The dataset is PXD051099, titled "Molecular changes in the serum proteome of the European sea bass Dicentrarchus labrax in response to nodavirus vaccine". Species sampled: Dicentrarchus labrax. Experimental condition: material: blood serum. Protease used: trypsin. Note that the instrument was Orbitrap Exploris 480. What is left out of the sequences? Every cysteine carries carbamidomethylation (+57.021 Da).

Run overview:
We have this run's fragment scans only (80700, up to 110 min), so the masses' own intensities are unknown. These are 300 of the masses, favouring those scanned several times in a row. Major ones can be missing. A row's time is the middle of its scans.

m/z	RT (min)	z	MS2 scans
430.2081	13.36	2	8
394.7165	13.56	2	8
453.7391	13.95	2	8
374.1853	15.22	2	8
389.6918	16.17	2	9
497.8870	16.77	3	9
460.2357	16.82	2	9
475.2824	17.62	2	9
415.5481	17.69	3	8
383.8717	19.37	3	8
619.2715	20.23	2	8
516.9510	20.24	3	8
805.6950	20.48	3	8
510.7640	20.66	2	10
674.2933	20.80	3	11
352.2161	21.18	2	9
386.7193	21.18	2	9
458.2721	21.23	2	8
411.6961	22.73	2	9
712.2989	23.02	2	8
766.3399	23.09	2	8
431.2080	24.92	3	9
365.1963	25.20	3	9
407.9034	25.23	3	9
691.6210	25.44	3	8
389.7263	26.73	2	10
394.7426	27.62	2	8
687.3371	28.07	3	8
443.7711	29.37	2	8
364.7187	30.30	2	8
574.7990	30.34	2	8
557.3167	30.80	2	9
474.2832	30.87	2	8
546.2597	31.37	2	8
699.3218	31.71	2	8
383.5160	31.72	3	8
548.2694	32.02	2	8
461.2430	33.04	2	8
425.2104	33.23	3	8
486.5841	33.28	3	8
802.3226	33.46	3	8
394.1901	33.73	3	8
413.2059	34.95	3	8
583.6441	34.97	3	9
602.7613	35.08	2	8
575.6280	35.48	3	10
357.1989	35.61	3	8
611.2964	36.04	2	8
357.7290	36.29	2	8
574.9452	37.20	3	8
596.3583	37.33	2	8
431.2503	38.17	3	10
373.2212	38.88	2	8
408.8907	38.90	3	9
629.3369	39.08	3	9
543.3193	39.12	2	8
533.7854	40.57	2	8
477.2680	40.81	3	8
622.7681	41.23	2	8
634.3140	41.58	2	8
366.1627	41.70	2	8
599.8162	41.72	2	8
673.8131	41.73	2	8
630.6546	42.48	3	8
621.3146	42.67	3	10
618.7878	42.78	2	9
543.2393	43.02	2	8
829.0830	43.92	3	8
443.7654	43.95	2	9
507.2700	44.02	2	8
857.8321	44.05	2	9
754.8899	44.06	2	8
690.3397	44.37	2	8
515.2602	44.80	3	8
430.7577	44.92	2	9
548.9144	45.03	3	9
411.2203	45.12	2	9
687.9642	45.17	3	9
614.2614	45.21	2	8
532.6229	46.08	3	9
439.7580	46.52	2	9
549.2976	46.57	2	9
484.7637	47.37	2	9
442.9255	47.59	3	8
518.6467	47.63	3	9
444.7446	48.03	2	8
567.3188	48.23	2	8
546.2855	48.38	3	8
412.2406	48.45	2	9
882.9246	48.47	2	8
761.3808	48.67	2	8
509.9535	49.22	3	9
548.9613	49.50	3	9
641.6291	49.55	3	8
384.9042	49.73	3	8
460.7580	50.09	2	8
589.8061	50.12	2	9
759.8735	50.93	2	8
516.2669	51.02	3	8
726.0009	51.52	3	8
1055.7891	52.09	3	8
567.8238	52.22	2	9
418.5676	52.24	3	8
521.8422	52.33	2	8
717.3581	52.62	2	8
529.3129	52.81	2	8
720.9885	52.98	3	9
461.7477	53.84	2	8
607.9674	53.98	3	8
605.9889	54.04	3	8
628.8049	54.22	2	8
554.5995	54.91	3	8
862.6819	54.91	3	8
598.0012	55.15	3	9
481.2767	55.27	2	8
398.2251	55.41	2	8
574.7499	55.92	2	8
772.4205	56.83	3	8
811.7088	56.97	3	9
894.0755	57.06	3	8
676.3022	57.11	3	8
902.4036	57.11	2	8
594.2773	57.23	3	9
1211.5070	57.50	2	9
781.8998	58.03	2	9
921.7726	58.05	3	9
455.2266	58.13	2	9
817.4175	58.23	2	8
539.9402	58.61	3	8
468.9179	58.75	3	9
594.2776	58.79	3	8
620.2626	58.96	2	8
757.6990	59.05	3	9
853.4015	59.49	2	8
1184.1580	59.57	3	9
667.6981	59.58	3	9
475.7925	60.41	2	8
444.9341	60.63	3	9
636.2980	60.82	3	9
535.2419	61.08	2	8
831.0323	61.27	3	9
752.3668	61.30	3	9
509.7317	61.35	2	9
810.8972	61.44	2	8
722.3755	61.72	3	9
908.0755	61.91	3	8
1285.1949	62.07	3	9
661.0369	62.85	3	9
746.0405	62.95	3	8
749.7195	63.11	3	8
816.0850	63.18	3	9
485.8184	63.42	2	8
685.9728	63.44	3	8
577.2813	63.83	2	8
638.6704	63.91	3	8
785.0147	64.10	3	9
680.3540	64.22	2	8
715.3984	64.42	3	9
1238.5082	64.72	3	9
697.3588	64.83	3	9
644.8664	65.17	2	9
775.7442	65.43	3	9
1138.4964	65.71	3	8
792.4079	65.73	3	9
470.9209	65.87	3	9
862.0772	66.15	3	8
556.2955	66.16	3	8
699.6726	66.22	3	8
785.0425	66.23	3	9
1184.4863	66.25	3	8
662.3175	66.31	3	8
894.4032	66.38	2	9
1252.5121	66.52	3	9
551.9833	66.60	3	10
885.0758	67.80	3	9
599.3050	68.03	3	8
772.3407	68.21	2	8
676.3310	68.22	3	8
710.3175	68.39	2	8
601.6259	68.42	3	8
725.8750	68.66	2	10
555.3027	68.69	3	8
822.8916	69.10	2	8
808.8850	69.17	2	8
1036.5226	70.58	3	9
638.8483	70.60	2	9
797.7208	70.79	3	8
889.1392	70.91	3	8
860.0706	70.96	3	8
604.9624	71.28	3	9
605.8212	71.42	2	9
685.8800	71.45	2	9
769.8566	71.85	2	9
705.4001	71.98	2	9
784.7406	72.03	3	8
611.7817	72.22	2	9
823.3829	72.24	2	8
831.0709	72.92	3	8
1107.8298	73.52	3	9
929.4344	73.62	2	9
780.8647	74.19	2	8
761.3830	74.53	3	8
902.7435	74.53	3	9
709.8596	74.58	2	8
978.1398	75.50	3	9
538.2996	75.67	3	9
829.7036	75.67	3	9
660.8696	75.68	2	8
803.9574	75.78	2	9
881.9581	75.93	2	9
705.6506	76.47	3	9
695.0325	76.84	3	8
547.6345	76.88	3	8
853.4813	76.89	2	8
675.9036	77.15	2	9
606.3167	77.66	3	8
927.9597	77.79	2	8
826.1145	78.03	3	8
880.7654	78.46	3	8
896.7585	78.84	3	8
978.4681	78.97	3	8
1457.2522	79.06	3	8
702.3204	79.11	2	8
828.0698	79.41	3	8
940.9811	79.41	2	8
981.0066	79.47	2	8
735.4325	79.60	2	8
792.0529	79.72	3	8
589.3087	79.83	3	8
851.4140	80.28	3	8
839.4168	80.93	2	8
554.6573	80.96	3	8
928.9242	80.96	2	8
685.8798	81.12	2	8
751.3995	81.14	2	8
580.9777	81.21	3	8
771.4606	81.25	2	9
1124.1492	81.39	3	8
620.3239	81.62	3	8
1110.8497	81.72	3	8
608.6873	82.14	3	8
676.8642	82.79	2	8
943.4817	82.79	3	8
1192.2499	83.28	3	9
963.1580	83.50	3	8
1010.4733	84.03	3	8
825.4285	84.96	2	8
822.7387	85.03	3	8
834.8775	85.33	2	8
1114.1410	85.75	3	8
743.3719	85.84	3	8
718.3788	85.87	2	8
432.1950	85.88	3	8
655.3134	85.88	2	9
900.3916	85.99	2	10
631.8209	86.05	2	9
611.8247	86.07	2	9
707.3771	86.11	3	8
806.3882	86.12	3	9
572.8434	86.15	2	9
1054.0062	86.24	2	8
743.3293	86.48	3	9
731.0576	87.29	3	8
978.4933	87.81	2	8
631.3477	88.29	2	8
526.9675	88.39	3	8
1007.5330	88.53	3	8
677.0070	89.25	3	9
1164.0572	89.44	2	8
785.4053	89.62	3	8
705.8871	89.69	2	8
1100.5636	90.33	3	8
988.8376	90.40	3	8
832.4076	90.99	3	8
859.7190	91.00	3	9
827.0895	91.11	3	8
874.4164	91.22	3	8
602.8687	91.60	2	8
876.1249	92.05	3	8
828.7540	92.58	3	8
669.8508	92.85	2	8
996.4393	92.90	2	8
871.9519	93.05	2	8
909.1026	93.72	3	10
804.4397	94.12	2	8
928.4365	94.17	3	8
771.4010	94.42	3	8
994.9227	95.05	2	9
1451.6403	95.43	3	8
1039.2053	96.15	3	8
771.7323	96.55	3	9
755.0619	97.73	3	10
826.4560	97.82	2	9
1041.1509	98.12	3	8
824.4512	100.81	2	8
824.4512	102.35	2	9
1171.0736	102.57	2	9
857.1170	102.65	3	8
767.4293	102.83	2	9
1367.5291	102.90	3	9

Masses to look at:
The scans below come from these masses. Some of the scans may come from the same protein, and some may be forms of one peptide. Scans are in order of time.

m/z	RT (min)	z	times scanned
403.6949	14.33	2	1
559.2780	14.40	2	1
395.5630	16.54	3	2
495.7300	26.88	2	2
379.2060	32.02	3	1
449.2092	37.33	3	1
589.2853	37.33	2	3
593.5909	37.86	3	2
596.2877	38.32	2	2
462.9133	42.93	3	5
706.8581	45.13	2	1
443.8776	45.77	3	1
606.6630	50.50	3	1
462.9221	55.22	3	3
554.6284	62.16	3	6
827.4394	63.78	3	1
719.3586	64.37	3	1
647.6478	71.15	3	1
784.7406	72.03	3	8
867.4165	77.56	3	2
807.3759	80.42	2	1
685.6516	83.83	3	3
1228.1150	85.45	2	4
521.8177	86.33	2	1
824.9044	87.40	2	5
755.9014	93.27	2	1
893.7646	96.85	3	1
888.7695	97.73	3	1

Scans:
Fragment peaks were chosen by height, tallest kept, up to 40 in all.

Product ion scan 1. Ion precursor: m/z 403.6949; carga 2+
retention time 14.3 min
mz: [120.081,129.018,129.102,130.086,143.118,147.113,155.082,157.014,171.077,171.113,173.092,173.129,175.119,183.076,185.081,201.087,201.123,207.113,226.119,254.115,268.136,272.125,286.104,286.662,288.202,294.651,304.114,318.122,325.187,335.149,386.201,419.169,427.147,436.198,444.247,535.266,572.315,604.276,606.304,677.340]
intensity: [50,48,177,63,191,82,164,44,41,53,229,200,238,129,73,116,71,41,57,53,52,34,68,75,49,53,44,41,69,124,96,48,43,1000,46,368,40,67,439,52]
Likeliest peptide: EAAVTCR [0.99]
Fragment matches: 175.119 [y1] | 335.149 [y2] | 436.198 [y3] | 535.266 [y4] | 268.136 [y4^2] | 606.304 [y5] | 677.340 [y6] | 201.087 [b2] | 272.125 [b3] | 318.122 [y2-17] | 419.169 [y3-17] | 294.651 [y5-18^2] | 183.076 [b2-18] | 254.115 [b3-18] | 173.092 [a2] | 143.118 [AV-28 internal] | 171.113 [AV internal] | 173.129 [VT-28 internal] | 201.123 [VT internal]

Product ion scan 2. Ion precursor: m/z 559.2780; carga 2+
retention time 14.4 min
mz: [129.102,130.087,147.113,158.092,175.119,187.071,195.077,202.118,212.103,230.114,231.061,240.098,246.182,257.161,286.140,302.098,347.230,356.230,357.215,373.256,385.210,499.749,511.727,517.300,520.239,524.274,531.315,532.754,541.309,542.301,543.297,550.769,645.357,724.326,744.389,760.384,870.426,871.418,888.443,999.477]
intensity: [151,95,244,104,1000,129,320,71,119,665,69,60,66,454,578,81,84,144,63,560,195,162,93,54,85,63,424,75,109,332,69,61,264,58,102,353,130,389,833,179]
Likeliest peptide: TQQDNPSTVK [0.99]
Fragment matches: 147.113 [y1] | 246.182 [y2] | 347.230 [y3] | 531.315 [y5] | 645.357 [y6] | 760.384 [y7] | 888.443 [y8] | 230.114 [b2] | 129.102 [y1-18] | 130.087 [y1-17] | 870.426 [y8-18] | 871.418 [y8-17] | 999.477 [y9-17] | 499.749 [y9-18^2] | 212.103 [b2-18] | 202.118 [a2] | 550.769 [prec-17^2] | 286.140 [PST internal] | 385.210 [PSTV internal]

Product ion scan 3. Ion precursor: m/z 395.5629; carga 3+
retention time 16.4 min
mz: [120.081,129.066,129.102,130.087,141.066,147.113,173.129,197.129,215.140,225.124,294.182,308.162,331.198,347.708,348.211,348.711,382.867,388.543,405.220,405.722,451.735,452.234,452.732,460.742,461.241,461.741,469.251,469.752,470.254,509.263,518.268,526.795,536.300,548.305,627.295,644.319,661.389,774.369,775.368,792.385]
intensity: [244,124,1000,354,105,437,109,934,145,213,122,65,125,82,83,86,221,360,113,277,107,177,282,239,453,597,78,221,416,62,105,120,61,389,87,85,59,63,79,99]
Likeliest peptide: LSLNNRPDKK [0.55]; QLQARVENVK [0.10]; none of these [0.35]
Different peptides fit this precursor.
Fragment matches for the leading candidate: 147.113 [y1] | 536.300 [y9^2] | 129.102 [y1-18] | 130.087 [y1-17] | 470.254 [y4-17] | 173.129 [a2]

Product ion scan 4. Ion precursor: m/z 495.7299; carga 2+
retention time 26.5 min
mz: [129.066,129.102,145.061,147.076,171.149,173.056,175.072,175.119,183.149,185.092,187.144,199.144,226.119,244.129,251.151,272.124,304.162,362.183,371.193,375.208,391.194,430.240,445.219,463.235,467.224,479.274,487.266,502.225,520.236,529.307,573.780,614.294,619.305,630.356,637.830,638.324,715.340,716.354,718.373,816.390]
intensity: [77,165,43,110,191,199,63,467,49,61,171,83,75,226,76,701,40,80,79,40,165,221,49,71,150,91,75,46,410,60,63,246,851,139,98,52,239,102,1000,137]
Likeliest peptide: SSTTFYER [0.99]
Fragment matches: 175.119 [y1] | 304.162 [y2] | 467.224 [y3] | 614.294 [y4] | 715.340 [y5] | 816.390 [y6] | 175.072 [b2] | 147.076 [a2]
Another precursor seems to contribute: DGVVVETDR, charge 2, m/z 495.25; its peaks: 173.056 [b2] | 272.124 [b3] | 371.193 [b4] | 391.194 [y3] | 520.236 [y4] | 619.305 [y5] | 718.373 [y6]

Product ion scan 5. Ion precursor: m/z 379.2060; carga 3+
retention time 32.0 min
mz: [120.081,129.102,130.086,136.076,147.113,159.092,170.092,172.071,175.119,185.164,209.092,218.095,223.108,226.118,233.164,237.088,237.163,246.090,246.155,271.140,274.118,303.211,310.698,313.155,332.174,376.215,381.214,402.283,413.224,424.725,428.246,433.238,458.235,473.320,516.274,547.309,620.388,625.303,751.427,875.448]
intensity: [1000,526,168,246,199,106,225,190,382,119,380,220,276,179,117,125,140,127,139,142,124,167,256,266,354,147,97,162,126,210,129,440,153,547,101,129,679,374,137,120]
Likeliest peptide: NVGFMINGKR [0.80]; NVGFMNIGKR [0.05]; none of these [0.15]
The peaks leave doubt about the order of one residue pair.
Fragment matches for the leading candidate: 175.119 [y1] | 303.211 [y2] | 433.238 [y7^2] | 271.140 [b3] | 424.725 [y7-17^2] | 120.081 [imm(F)]

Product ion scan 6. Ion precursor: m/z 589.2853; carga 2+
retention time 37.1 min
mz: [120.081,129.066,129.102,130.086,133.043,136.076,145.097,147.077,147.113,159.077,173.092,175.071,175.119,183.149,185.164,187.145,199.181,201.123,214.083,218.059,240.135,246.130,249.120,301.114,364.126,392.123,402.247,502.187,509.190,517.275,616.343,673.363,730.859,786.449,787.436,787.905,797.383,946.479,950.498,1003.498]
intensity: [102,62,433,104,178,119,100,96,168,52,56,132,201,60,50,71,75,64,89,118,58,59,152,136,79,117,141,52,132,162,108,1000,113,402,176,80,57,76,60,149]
Likeliest peptide: SSGCIGVDLNR [0.99]
Fragment matches: 175.119 [y1] | 402.247 [y3] | 517.275 [y4] | 616.343 [y5] | 673.363 [y6] | 786.449 [y7] | 946.479 [y8] | 1003.498 [y9] | 175.071 [b2] | 392.123 [b4] | 214.083 [b3-18] | 147.077 [a2] | 218.059 [GC internal] | 133.043 [imm(C(cam))]

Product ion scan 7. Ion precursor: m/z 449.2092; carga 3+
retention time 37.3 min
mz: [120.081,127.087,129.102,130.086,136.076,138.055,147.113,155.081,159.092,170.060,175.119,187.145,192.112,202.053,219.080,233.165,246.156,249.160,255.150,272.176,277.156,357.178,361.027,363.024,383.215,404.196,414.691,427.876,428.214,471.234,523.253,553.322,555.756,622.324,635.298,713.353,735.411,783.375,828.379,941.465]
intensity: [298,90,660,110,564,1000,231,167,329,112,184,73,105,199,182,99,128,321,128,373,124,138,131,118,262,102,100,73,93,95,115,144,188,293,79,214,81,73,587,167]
Likeliest peptide: AM[Oxidation]WIDCGIHAR [0.99]
Fragment matches: 175.119 [y1] | 246.156 [y2] | 383.215 [y3] | 192.112 [y3^2] | 553.322 [y5] | 713.353 [y6] | 357.178 [y6^2] | 828.379 [y7] | 414.691 [y7^2] | 941.465 [y8] | 471.234 [y8^2] | 219.080 [b2] | 555.756 [y9-17^2] | 155.081 [b2-64] | 427.876 [prec-64^3] | 159.092 [imm(W)] | 428.214 [prec-64^3 13C]

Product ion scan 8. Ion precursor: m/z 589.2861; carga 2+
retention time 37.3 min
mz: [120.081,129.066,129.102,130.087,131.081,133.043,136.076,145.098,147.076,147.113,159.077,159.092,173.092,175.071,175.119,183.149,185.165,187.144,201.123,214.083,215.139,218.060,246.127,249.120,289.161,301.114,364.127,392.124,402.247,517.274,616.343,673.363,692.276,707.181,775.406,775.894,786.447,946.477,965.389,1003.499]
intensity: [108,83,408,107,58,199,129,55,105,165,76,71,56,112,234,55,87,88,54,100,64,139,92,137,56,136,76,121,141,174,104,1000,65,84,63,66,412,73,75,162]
The same precursor as scan 6 and at about the same time. Shared peaks include scan 6's y1, y3, y4, y5, y6, y7, y8 and y9.
Likeliest peptide: SSGCIGVDLNR [0.99]
Fragment matches: 175.119 [y1] | 289.161 [y2] | 402.247 [y3] | 517.274 [y4] | 616.343 [y5] | 673.363 [y6] | 786.447 [y7] | 946.477 [y8] | 1003.499 [y9] | 175.071 [b2] | 392.124 [b4] | 214.083 [b3-18] | 147.076 [a2] | 364.127 [a4] | 218.060 [GC internal] | 133.043 [imm(C(cam))]

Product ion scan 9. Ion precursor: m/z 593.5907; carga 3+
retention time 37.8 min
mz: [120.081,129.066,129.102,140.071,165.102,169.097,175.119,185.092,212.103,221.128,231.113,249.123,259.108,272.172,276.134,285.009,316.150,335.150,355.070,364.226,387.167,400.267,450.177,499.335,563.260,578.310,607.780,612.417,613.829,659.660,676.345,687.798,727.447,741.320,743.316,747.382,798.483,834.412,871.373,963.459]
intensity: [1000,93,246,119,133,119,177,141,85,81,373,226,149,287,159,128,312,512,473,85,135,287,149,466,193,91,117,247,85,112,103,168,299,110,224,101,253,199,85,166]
Likeliest peptide: EFQCGGHESALLDCR [0.99]
Fragment matches: 175.119 [y1] | 335.150 [y2] | 450.177 [y3] | 563.260 [y4] | 676.345 [y5] | 747.382 [y6] | 834.412 [y7] | 963.459 [y8] | 607.780 [y11^2] | 687.798 [y12^2] | 743.316 [y13-17^2] | 259.108 [b2-18] | 387.167 [b3-18] | 249.123 [a2] | 276.134 [FQ internal] | 120.081 [imm(F)]

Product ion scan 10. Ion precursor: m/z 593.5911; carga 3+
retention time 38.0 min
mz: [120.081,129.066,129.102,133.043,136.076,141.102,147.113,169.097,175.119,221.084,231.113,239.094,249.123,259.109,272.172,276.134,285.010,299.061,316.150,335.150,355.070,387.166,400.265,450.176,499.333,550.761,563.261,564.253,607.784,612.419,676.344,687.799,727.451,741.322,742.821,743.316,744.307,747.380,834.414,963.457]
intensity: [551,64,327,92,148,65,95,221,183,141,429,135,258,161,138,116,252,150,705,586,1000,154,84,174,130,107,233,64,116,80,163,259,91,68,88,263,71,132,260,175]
The same precursor as scan 9 and at about the same time. The peaks in common include that scan's y3, y4, y5, y6, y7, y8, y11^2 and y12^2.
Likeliest peptide: EFQCGGHESALLDCR [0.99]
Fragment matches: 175.119 [y1] | 335.150 [y2] | 450.176 [y3] | 563.261 [y4] | 676.344 [y5] | 747.380 [y6] | 834.414 [y7] | 963.457 [y8] | 550.761 [y9^2] | 607.784 [y11^2] | 687.799 [y12^2] | 742.821 [y13-18^2] | 743.316 [y13-17^2] | 259.109 [b2-18] | 387.166 [b3-18] | 249.123 [a2] | 276.134 [FQ internal] | 120.081 [imm(F)] | 133.043 [imm(C(cam))]

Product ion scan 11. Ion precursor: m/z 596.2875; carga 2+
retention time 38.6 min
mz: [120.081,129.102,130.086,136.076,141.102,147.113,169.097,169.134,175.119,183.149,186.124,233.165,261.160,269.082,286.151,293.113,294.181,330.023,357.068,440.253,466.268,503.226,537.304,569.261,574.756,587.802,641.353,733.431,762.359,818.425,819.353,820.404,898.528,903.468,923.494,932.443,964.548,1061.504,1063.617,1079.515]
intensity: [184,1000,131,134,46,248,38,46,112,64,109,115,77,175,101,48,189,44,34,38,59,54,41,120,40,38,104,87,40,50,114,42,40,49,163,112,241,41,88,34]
Likeliest peptide: none found

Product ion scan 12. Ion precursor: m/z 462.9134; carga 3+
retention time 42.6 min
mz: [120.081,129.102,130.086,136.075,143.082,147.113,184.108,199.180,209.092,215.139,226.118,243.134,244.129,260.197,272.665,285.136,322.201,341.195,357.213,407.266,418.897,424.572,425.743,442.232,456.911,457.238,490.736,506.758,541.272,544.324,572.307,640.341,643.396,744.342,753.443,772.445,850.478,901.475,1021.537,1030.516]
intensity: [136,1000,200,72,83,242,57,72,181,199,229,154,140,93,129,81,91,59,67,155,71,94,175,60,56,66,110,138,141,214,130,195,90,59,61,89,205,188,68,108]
Likeliest peptide: [Gln->pyro-Glu]-QKLAAMKEEDLK [0.60]; SGVPQSTQRGELK [0.10]; none of these [0.30]
Different peptides fit this precursor.
Fragment matches for the leading candidate: 147.113 [y1] | 260.197 [y2] | 442.232 [b8^2] | 506.758 [b9^2] | 129.102 [y1-18] | 130.086 [y1-17] | 357.213 [y3-18] | 456.911 [prec-18^3] | 457.238 [prec-17^3]

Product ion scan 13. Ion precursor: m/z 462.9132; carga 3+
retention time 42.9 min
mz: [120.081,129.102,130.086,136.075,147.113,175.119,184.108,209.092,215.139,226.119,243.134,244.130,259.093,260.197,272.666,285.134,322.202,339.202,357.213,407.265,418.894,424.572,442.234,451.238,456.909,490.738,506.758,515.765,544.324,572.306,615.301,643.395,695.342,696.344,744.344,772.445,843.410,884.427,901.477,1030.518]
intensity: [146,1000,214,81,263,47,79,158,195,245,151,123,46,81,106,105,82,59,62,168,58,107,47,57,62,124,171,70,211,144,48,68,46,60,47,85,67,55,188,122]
Likeliest peptide: [Gln->pyro-Glu]-QKLAAMKEEDLK [0.60]; none of these [0.40]
Fragment matches: 147.113 [y1] | 260.197 [y2] | 442.234 [b8^2] | 506.758 [b9^2] | 129.102 [y1-18] | 130.086 [y1-17] | 357.213 [y3-18] | 615.301 [y5-18] | 456.909 [prec-18^3]

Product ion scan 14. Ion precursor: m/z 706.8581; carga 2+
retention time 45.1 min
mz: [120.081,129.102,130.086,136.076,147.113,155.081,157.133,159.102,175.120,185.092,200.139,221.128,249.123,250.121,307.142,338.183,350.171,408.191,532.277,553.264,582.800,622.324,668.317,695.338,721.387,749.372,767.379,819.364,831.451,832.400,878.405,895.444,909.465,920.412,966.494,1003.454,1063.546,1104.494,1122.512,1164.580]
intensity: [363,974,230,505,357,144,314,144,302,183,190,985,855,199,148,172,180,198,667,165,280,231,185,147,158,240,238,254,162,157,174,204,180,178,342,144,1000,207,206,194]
Likeliest peptide: TFTPGSTVTITCK [0.99]
Fragment matches: 147.113 [y1] | 307.142 [y2] | 408.191 [y3] | 622.324 [y5] | 721.387 [y6] | 909.465 [y8] | 966.494 [y9] | 1063.546 [y10] | 532.277 [y10^2] | 1164.580 [y11] | 582.800 [y11^2] | 249.123 [b2] | 350.171 [b3] | 129.102 [y1-18] | 130.086 [y1-17] | 221.128 [a2] | 155.081 [PG internal] | 120.081 [imm(F)]

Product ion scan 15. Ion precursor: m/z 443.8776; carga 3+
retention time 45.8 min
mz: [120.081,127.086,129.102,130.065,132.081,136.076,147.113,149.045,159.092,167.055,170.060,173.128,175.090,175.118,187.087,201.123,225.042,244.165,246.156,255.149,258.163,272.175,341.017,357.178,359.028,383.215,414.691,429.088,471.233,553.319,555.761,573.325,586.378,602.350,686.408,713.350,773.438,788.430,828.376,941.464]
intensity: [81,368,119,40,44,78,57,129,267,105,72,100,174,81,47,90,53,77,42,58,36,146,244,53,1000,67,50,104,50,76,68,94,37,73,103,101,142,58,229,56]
Against scan 7, the neutral mass is about 15.99 Da lighter. The peaks in common include scan 7's y3, y5, y6, y6^2, y7, y7^2, y8 and y8^2.
Likeliest peptide: AMWIDCGIHAR [0.99]
Fragment matches: 175.118 [y1] | 246.156 [y2] | 383.215 [y3] | 553.319 [y5] | 713.350 [y6] | 357.178 [y6^2] | 828.376 [y7] | 414.691 [y7^2] | 941.464 [y8] | 471.233 [y8^2] | 555.761 [y9-17^2] | 175.090 [a2] | 159.092 [imm(W)]

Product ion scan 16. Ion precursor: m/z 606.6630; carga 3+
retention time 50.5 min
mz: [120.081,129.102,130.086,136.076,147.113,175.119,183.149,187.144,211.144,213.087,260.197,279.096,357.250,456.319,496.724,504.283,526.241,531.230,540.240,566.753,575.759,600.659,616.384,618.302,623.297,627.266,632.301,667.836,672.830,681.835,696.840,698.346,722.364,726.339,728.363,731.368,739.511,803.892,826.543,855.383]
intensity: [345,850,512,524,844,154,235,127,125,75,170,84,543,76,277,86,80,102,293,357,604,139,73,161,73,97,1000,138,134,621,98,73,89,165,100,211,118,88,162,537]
Likeliest peptide: RYCFVEHSALVVPIK [0.99]
Fragment matches: 147.113 [y1] | 260.197 [y2] | 357.250 [y3] | 456.319 [y4] | 739.511 [y7] | 826.543 [y8] | 627.266 [b4] | 726.339 [b5] | 855.383 [b6] | 496.724 [b7^2] | 540.240 [b8^2] | 575.759 [b9^2] | 632.301 [b10^2] | 681.835 [b11^2] | 731.368 [b12^2] | 129.102 [y1-18] | 130.086 [y1-17] | 531.230 [b8-18^2] | 566.753 [b9-18^2] | 623.297 [b10-18^2] | 672.830 [b11-18^2] | 722.364 [b12-18^2] | 698.346 [a5] | 600.659 [prec-18^3] | 183.149 [PI-28 internal] | 211.144 [PI internal] | 120.081 [imm(F)] | 136.076 [imm(Y)]

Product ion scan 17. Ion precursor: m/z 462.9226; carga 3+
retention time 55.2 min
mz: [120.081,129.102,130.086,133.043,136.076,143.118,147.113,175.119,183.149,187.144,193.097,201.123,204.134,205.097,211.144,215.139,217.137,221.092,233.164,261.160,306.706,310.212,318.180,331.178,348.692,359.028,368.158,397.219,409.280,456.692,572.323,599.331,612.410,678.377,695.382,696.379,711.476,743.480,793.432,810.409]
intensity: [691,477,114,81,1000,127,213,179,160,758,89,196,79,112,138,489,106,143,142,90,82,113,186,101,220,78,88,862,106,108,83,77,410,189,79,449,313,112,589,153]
Likeliest peptide: YGFLLPPSHISR [0.99]
Fragment matches: 175.119 [y1] | 599.331 [y5] | 696.379 [y6] | 348.692 [y6^2] | 793.432 [y7] | 397.219 [y7^2] | 221.092 [b2] | 368.158 [b3] | 193.097 [a2] | 183.149 [LP-28 internal] | 201.123 [IS internal] | 205.097 [GF internal] | 211.144 [LP internal] | 233.164 [FL-28 internal] | 261.160 [FL internal] | 318.180 [GFL internal] | 120.081 [imm(F)] | 136.076 [imm(Y)]

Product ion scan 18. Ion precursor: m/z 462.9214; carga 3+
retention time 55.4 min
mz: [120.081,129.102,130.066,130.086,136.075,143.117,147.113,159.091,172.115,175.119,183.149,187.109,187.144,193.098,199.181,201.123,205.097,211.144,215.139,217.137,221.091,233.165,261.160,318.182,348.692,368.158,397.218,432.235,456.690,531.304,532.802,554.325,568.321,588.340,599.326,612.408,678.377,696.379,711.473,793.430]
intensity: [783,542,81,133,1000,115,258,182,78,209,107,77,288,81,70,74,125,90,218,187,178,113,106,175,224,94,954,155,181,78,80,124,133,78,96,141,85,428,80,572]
Same precursor as scan 17 and at about the same time. Recurring here: scan 17's b2, b3, y1, y5, y6, y6^2, y7 and y7^2.
Likeliest peptide: YGFLLPPSHISR [0.99]
Fragment matches: 175.119 [y1] | 599.326 [y5] | 696.379 [y6] | 348.692 [y6^2] | 793.430 [y7] | 397.218 [y7^2] | 221.091 [b2] | 368.158 [b3] | 193.098 [a2] | 183.149 [LP-28 internal] | 201.123 [IS internal] | 205.097 [GF internal] | 211.144 [LP internal] | 233.165 [FL-28 internal] | 261.160 [FL internal] | 318.182 [GFL internal] | 120.081 [imm(F)] | 136.075 [imm(Y)]

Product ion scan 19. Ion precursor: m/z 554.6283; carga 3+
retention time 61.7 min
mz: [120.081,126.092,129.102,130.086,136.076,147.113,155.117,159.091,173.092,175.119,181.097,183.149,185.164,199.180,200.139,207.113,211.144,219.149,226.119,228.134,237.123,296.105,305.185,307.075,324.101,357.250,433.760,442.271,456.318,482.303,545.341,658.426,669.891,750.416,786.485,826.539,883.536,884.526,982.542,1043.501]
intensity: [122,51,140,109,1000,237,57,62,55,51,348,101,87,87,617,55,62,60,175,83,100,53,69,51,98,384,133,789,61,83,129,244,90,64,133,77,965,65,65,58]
Relative to scan 16, this peptide measures about 156.10 Da lighter. The peaks in common include that scan's y1, y3, y4 and y8.
Likeliest peptide: YCFVEHSALVVPIK [0.90]
Fragment matches: 147.113 [y1] | 357.250 [y3] | 456.318 [y4] | 826.539 [y8] | 482.303 [y9^2] | 669.891 [y12^2] | 324.101 [b2] | 129.102 [y1-18] | 130.086 [y1-17] | 296.105 [a2] | 120.081 [imm(F)] | 136.076 [imm(Y)]

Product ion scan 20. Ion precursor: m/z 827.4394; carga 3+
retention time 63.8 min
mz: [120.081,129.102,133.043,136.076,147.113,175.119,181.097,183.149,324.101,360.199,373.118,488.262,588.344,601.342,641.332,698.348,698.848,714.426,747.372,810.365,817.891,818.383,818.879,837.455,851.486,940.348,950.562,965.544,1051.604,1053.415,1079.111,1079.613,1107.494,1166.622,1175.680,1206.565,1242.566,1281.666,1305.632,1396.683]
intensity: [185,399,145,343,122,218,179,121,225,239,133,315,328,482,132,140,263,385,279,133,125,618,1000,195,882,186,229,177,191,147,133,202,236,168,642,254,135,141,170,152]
Compared with scan 19, this peptide measures about 818.43 Da heavier. Recurring here: that scan's b2 and y1. Moved by the same mass, divided by the ion's charge: scan 19's y3 to 1175.680 (y9 here), y12^2 to 1079.111 (y18^2 here).
Likeliest peptide: YCFVEHSALVVPIKELYERK [0.90]
Fragment matches: 147.113 [y1] | 837.455 [y6] | 965.544 [y7] | 1175.680 [y9] | 588.344 [y9^2] | 1079.111 [y18^2] | 324.101 [b2] | 1107.494 [b9] | 1206.565 [b10] | 1305.632 [b11] | 129.102 [y1-18] | 120.081 [imm(F)] | 133.043 [imm(C(cam))] | 136.076 [imm(Y)] | 1079.613 [y18^2 13C]

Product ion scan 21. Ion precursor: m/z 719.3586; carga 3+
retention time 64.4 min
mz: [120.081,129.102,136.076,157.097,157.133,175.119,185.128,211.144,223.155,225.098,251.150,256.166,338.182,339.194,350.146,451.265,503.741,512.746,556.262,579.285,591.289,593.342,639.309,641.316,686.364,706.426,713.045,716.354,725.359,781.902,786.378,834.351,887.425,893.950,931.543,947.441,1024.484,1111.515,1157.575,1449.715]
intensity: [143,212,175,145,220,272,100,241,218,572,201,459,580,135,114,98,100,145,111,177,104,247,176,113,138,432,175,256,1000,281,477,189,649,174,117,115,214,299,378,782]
Likeliest peptide: ALGGQDCAILPLISSSHTCR [0.90]
Fragment matches: 175.119 [y1] | 834.351 [y7] | 947.441 [y8] | 1157.575 [y10] | 579.285 [y10^2] | 185.128 [b2] | 157.133 [a2]
Another precursor seems to contribute: VGVISHIPAGISHTFSFTER, charge 3, m/z 719.05; its peaks: 157.097 [b2] | 256.166 [b3] | 593.342 [b6] | 639.309 [y5] | 706.426 [b7] | 786.378 [y6] | 887.425 [y7] | 1024.484 [y8] | 1111.515 [y9] | 1449.715 [y13]

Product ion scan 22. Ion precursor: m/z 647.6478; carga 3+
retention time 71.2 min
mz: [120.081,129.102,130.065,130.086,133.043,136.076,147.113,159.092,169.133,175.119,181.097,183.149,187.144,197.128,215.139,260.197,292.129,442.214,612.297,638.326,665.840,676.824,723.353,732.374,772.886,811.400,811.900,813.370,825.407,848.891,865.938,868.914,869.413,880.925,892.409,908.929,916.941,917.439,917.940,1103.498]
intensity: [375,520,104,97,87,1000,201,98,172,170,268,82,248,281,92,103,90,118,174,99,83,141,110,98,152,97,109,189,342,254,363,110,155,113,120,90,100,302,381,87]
Likeliest peptide: YQGEWRPAFGSDWTLK [0.90]
Fragment matches: 147.113 [y1] | 260.197 [y2] | 732.374 [y12^2] | 825.407 [y14^2] | 292.129 [b2] | 129.102 [y1-18] | 130.086 [y1-17] | 880.925 [y15-17^2] | 120.081 [imm(F)] | 136.076 [imm(Y)] | 159.092 [imm(W)]

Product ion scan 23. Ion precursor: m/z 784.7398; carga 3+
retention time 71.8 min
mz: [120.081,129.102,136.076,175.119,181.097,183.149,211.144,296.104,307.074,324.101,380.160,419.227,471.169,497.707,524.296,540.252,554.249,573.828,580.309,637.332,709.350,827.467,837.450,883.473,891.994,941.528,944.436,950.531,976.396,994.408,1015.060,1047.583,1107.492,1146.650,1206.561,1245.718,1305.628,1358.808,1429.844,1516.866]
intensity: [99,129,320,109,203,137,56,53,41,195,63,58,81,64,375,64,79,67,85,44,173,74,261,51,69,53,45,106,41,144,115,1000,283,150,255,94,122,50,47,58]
Compared with scan 20, this peptide measures about 128.10 Da lighter. Recurring here: that scan's b2, b9, b10 and b11. Shifted by that mass, divided by the ion's charge: scan 20's y6 to 709.350 (y5 here), y7 to 837.450 (y6 here), y9 to 1047.583 (y8 here), y9^2 to 524.296 (y8^2 here), y18^2 to 1015.060 (y17^2 here).
Likeliest peptide: YCFVEHSALVVPIKELYER [0.99]
Fragment matches: 175.119 [y1] | 580.309 [y4] | 709.350 [y5] | 837.450 [y6] | 419.227 [y6^2] | 950.531 [y7] | 1047.583 [y8] | 524.296 [y8^2] | 1146.650 [y9] | 573.828 [y9^2] | 1245.718 [y10] | 1358.808 [y11] | 1429.844 [y12] | 1516.866 [y13] | 827.467 [y14^2] | 891.994 [y15^2] | 941.528 [y16^2] | 1015.060 [y17^2] | 324.101 [b2] | 471.169 [b3] | 994.408 [b8] | 497.707 [b8^2] | 1107.492 [b9] | 554.249 [b9^2] | 1206.561 [b10] | 1305.628 [b11] | 883.473 [y15-17^2] | 976.396 [b8-18] | 296.104 [a2] | 183.149 [PI-28 internal] | 211.144 [PI internal] | 120.081 [imm(F)] | 136.076 [imm(Y)]

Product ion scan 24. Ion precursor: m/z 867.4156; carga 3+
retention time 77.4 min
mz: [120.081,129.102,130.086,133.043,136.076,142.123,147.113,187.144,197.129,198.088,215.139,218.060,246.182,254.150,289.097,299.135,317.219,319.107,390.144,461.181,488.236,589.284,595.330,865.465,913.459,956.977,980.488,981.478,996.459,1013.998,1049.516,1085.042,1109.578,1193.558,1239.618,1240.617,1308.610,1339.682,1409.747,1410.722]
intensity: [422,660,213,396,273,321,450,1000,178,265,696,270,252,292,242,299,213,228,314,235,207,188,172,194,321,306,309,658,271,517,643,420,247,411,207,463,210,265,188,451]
Likeliest peptide: ITGCAANSGMNIAVMKNGVNM[Oxidation]FGVK [0.75]; none of these [0.25]
Fragment matches: 147.113 [y1] | 246.182 [y2] | 981.478 [y9] | 1109.578 [y10] | 1240.617 [y11] | 1339.682 [y12] | 1410.722 [y13] | 913.459 [y17^2] | 956.977 [y18^2] | 1013.998 [y19^2] | 1049.516 [y20^2] | 1085.042 [y21^2] | 1193.558 [y23^2] | 215.139 [b2] | 129.102 [y1-18] | 130.086 [y1-17] | 197.129 [b2-18] | 254.150 [b3-18] | 187.144 [a2] | 218.060 [GC internal] | 289.097 [GCA internal] | 319.107 [TGC internal] | 390.144 [TGCA internal] | 120.081 [imm(F)] | 133.043 [imm(C(cam))]

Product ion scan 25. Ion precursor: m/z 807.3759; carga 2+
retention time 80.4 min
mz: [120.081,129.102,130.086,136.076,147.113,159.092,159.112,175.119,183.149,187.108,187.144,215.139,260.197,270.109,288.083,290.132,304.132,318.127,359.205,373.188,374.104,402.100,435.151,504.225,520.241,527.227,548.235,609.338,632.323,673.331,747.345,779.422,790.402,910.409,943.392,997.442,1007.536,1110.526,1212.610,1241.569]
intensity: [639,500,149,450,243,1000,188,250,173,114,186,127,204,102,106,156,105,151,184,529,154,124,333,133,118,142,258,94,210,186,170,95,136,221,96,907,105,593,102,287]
Likeliest peptide: SVWMISYDCLPSR [0.99]
Fragment matches: 175.119 [y1] | 359.205 [y3] | 632.323 [y5] | 747.345 [y6] | 910.409 [y7] | 997.442 [y8] | 1110.526 [y9] | 1241.569 [y10] | 187.108 [b2] | 373.188 [b3] | 504.225 [b4] | 159.112 [a2] | 290.132 [WM-28 internal] | 318.127 [WM internal] | 136.076 [imm(Y)] | 159.092 [imm(W)]

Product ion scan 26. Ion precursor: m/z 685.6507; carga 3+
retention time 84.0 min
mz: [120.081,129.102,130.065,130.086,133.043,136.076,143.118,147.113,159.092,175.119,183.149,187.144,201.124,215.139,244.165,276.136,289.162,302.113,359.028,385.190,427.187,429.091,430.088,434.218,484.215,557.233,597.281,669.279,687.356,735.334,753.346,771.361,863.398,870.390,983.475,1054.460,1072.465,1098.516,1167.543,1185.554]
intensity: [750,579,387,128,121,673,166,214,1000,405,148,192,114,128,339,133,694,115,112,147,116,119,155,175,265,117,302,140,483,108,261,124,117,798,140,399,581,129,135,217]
Likeliest peptide: ESSDRPVWDIWSYCVR [0.90]
Fragment matches: 175.119 [y1] | 434.218 [y3] | 597.281 [y4] | 870.390 [y6] | 983.475 [y7] | 771.361 [b7] | 1072.465 [b9] | 1185.554 [b10] | 427.187 [y6-17^2] | 557.233 [b5-18] | 753.346 [b7-18] | 1054.460 [b9-18] | 1167.543 [b10-18] | 302.113 [WD internal] | 133.043 [imm(C(cam))] | 136.076 [imm(Y)] | 159.092 [imm(W)]

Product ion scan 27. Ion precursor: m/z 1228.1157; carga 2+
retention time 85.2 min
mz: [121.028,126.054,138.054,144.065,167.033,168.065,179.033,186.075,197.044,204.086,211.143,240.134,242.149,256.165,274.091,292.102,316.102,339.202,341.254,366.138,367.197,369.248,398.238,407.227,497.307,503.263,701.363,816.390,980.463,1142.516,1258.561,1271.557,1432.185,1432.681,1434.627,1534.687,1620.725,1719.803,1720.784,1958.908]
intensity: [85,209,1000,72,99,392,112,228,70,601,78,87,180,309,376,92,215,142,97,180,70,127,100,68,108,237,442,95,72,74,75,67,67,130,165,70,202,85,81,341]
Likeliest peptide: VGVLQPAAVSVYEYYDPTPCVK [0.75]; none of these [0.25]
Fragment matches: 503.263 [y4] | 701.363 [y6] | 816.390 [y7] | 1142.516 [y9] | 1271.557 [y10] | 1434.627 [y11] | 1620.725 [y13] | 1719.803 [y14] | 1958.908 [y17] | 256.165 [b3] | 369.248 [b4] | 497.307 [b5] | 341.254 [a4] | 240.134 [PAA internal] | 242.149 [AAV internal] | 339.202 [LQP internal] | 398.238 [GVLQ internal]

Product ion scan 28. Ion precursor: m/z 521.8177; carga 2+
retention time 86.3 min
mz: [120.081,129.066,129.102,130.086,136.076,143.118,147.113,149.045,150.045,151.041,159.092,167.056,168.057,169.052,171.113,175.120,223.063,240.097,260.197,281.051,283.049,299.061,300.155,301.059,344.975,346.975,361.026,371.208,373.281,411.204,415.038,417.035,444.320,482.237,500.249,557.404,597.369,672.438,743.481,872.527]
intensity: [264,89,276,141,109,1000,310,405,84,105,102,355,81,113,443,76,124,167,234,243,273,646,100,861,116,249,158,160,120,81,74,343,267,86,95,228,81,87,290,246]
Likeliest peptide: GLEWIAIIK [0.99]
Fragment matches: 147.113 [y1] | 260.197 [y2] | 373.281 [y3] | 444.320 [y4] | 557.404 [y5] | 743.481 [y6] | 872.527 [y7] | 171.113 [b2] | 300.155 [b3] | 129.102 [y1-18] | 130.086 [y1-17] | 143.118 [a2] | 371.208 [WIA internal] | 500.249 [EWIA internal] | 159.092 [imm(W)]

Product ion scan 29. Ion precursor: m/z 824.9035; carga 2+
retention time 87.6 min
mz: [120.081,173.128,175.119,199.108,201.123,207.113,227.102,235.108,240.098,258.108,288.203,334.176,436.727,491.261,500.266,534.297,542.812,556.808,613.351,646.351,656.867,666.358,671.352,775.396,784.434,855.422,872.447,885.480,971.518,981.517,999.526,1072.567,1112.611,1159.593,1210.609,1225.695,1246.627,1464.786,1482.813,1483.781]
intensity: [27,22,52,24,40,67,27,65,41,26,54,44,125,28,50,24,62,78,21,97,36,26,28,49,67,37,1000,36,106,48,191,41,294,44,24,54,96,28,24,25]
Likeliest peptide: QETAEGCKVSRVER [0.25]; none of these [0.75]
Fragment matches: 175.119 [y1] | 646.351 [y5] | 258.108 [b2] | 1072.567 [y9-18] | 240.098 [b2-18]
Another precursor seems to contribute: SFVISHITNILSSTVPETQELR, charge 3, m/z 824.44; its peaks: 235.108 [b2] | 288.203 [y2] | 334.176 [b3] | 671.352 [b6] | 775.396 [y6] | 784.434 [b7] | 872.447 [y7] | 885.480 [b8] | 971.518 [y8] | 999.526 [b9] | 1112.611 [b10] | 1159.593 [y10] | 1225.695 [b11] | 1246.627 [y11]

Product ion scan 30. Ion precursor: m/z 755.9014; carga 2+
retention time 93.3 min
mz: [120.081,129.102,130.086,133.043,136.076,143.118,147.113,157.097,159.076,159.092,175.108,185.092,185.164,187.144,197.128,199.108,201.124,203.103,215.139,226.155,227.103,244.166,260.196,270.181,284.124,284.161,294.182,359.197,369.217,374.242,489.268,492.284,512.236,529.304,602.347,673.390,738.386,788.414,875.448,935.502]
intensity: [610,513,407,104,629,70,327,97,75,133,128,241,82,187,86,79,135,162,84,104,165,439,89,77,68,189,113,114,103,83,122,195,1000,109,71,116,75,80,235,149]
Likeliest peptide: not identified

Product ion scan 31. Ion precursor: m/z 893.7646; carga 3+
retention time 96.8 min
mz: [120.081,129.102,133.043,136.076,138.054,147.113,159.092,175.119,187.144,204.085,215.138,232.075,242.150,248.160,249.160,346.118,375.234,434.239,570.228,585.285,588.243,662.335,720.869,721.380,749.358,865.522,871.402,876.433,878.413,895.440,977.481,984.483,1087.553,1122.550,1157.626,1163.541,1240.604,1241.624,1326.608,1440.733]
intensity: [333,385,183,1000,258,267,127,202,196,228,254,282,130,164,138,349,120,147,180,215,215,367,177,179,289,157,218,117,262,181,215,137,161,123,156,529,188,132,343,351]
Likeliest peptide: ELGCGAPSVLQGALYGEVESPMWTK [0.90]
Fragment matches: 147.113 [y1] | 248.160 [y2] | 434.239 [y3] | 662.335 [y5] | 749.358 [y6] | 878.413 [y7] | 977.481 [y8] | 1163.541 [y10] | 1326.608 [y11] | 588.243 [b6] | 871.402 [b9] | 984.483 [b10] | 1240.604 [b13] | 129.102 [y1-18] | 570.228 [b6-18] | 215.138 [a2] | 242.150 [LQ internal] | 346.118 [GCGA internal] | 133.043 [imm(C(cam))] | 136.076 [imm(Y)] | 159.092 [imm(W)]

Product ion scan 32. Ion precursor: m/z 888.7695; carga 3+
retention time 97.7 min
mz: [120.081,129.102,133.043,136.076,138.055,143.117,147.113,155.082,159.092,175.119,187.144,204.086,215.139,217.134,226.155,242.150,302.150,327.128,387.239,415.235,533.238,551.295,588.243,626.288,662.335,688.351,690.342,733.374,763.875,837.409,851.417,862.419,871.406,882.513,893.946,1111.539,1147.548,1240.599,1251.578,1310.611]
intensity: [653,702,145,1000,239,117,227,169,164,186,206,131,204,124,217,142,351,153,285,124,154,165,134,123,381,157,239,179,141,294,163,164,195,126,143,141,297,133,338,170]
Likeliest peptide: ELGCGAPSVLQGALYGEVEAPMWTK selected as M+1 [0.90]
Fragment matches: 147.113 [y1] | 662.335 [y5] | 733.374 [y6] | 862.419 [y7] | 1147.548 [y10] | 1310.611 [y11] | 588.243 [b6] | 871.406 [b9] | 1240.599 [b13] | 129.102 [y1-18] | 215.139 [a2] | 242.150 [GAL internal] | 133.043 [imm(C(cam))] | 136.076 [imm(Y)] | 159.092 [imm(W)]

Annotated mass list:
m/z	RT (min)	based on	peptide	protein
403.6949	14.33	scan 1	EAAVTCR	SRCR domain-containing protein (A0A8P4KE18)
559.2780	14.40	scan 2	TQQDNPSTVK	cpb2
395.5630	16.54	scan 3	LSLNNRPDKK (uncertain)	cpb2, if the peptide is right
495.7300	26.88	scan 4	SSTTFYER	cpb2
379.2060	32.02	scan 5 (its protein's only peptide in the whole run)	NVGFMINGKR (uncertain)	Copine-8 (A0A8P4GR47), if the peptide is right (rests on one peptide)
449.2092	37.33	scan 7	AM[Oxidation]WIDCGIHAR	cpb2
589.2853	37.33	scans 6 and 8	SSGCIGVDLNR	cpb2
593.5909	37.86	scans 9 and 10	EFQCGGHESALLDCR	SRCR domain-containing protein (A0A8P4KE18)
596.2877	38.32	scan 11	unlabelled	-
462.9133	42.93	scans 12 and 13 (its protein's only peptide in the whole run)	[Gln->pyro-Glu]-QKLAAMKEEDLK (uncertain)	nin, if the peptide is right (rests on one peptide)
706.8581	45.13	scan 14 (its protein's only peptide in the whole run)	TFTPGSTVTITCK	Ig-like domain-containing protein (A0A8P4GRI3) (rests on one peptide)
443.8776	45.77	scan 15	AMWIDCGIHAR	cpb2
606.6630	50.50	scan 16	RYCFVEHSALVVPIK	Ig-like domain-containing protein (A0A8C4IS96)
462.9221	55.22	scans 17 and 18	YGFLLPPSHISR	cpb2
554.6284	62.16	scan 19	YCFVEHSALVVPIK	Ig-like domain-containing protein (A0A8C4IS96)
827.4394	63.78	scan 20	YCFVEHSALVVPIKELYERK	Ig-like domain-containing protein (A0A8C4IS96)
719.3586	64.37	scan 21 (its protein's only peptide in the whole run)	ALGGQDCAILPLISSSHTCR	Fibulin-1 (A0A8P4GHR4) (rests on one peptide)
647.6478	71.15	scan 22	YQGEWRPAFGSDWTLK	SRCR domain-containing protein (A0A8P4KE18)
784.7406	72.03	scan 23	YCFVEHSALVVPIKELYER	Ig-like domain-containing protein (A0A8C4IS96)
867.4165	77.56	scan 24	ITGCAANSGMNIAVMKNGVNM[Oxidation]FGVK (uncertain)	-
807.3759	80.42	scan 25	SVWMISYDCLPSR	SRCR domain-containing protein (A0A8P4KE18)
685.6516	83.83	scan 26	ESSDRPVWDIWSYCVR	SRCR domain-containing protein (A0A8P4KE18)
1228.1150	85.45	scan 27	VGVLQPAAVSVYEYYDPTPCVK (uncertain)	-
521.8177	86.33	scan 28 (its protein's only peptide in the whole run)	GLEWIAIIK	Ig-like domain-containing protein (A0A8P4KNT1) (rests on one peptide)
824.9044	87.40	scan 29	QETAEGCKVSRVER (only a guess)	-
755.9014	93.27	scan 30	unlabelled	-
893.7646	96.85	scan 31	ELGCGAPSVLQGALYGEVESPMWTK	-
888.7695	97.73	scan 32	ELGCGAPSVLQGALYGEVEAPMWTK selected as M+1	SRCR domain-containing protein (A0A8P4KE18)

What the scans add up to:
- Scans 1, 9, 10, 22, 25, 26 and 32: 6 peptides of SRCR domain-containing protein (A0A8P4KE18). These scans cover residues 5-19, 59-74, 95-110, 179-203, 274-280 and 300-312 of its 346 residues.
- Scans 2, 4, 6, 7, 8, 15, 17 and 18: 5 peptides of Carboxypeptidase B2 (plasma) (cpb2, A0A8C4NRF0). These scans cover residues 117-124, 138-147, 175-185, 249-259 and 392-403 of its 433 residues. Scan 3 may belong here too.
- Scans 16, 19, 20 and 23: 4 peptides of Ig-like domain-containing protein (A0A8C4IS96). These scans cover residues 430-450 of its 497 residues.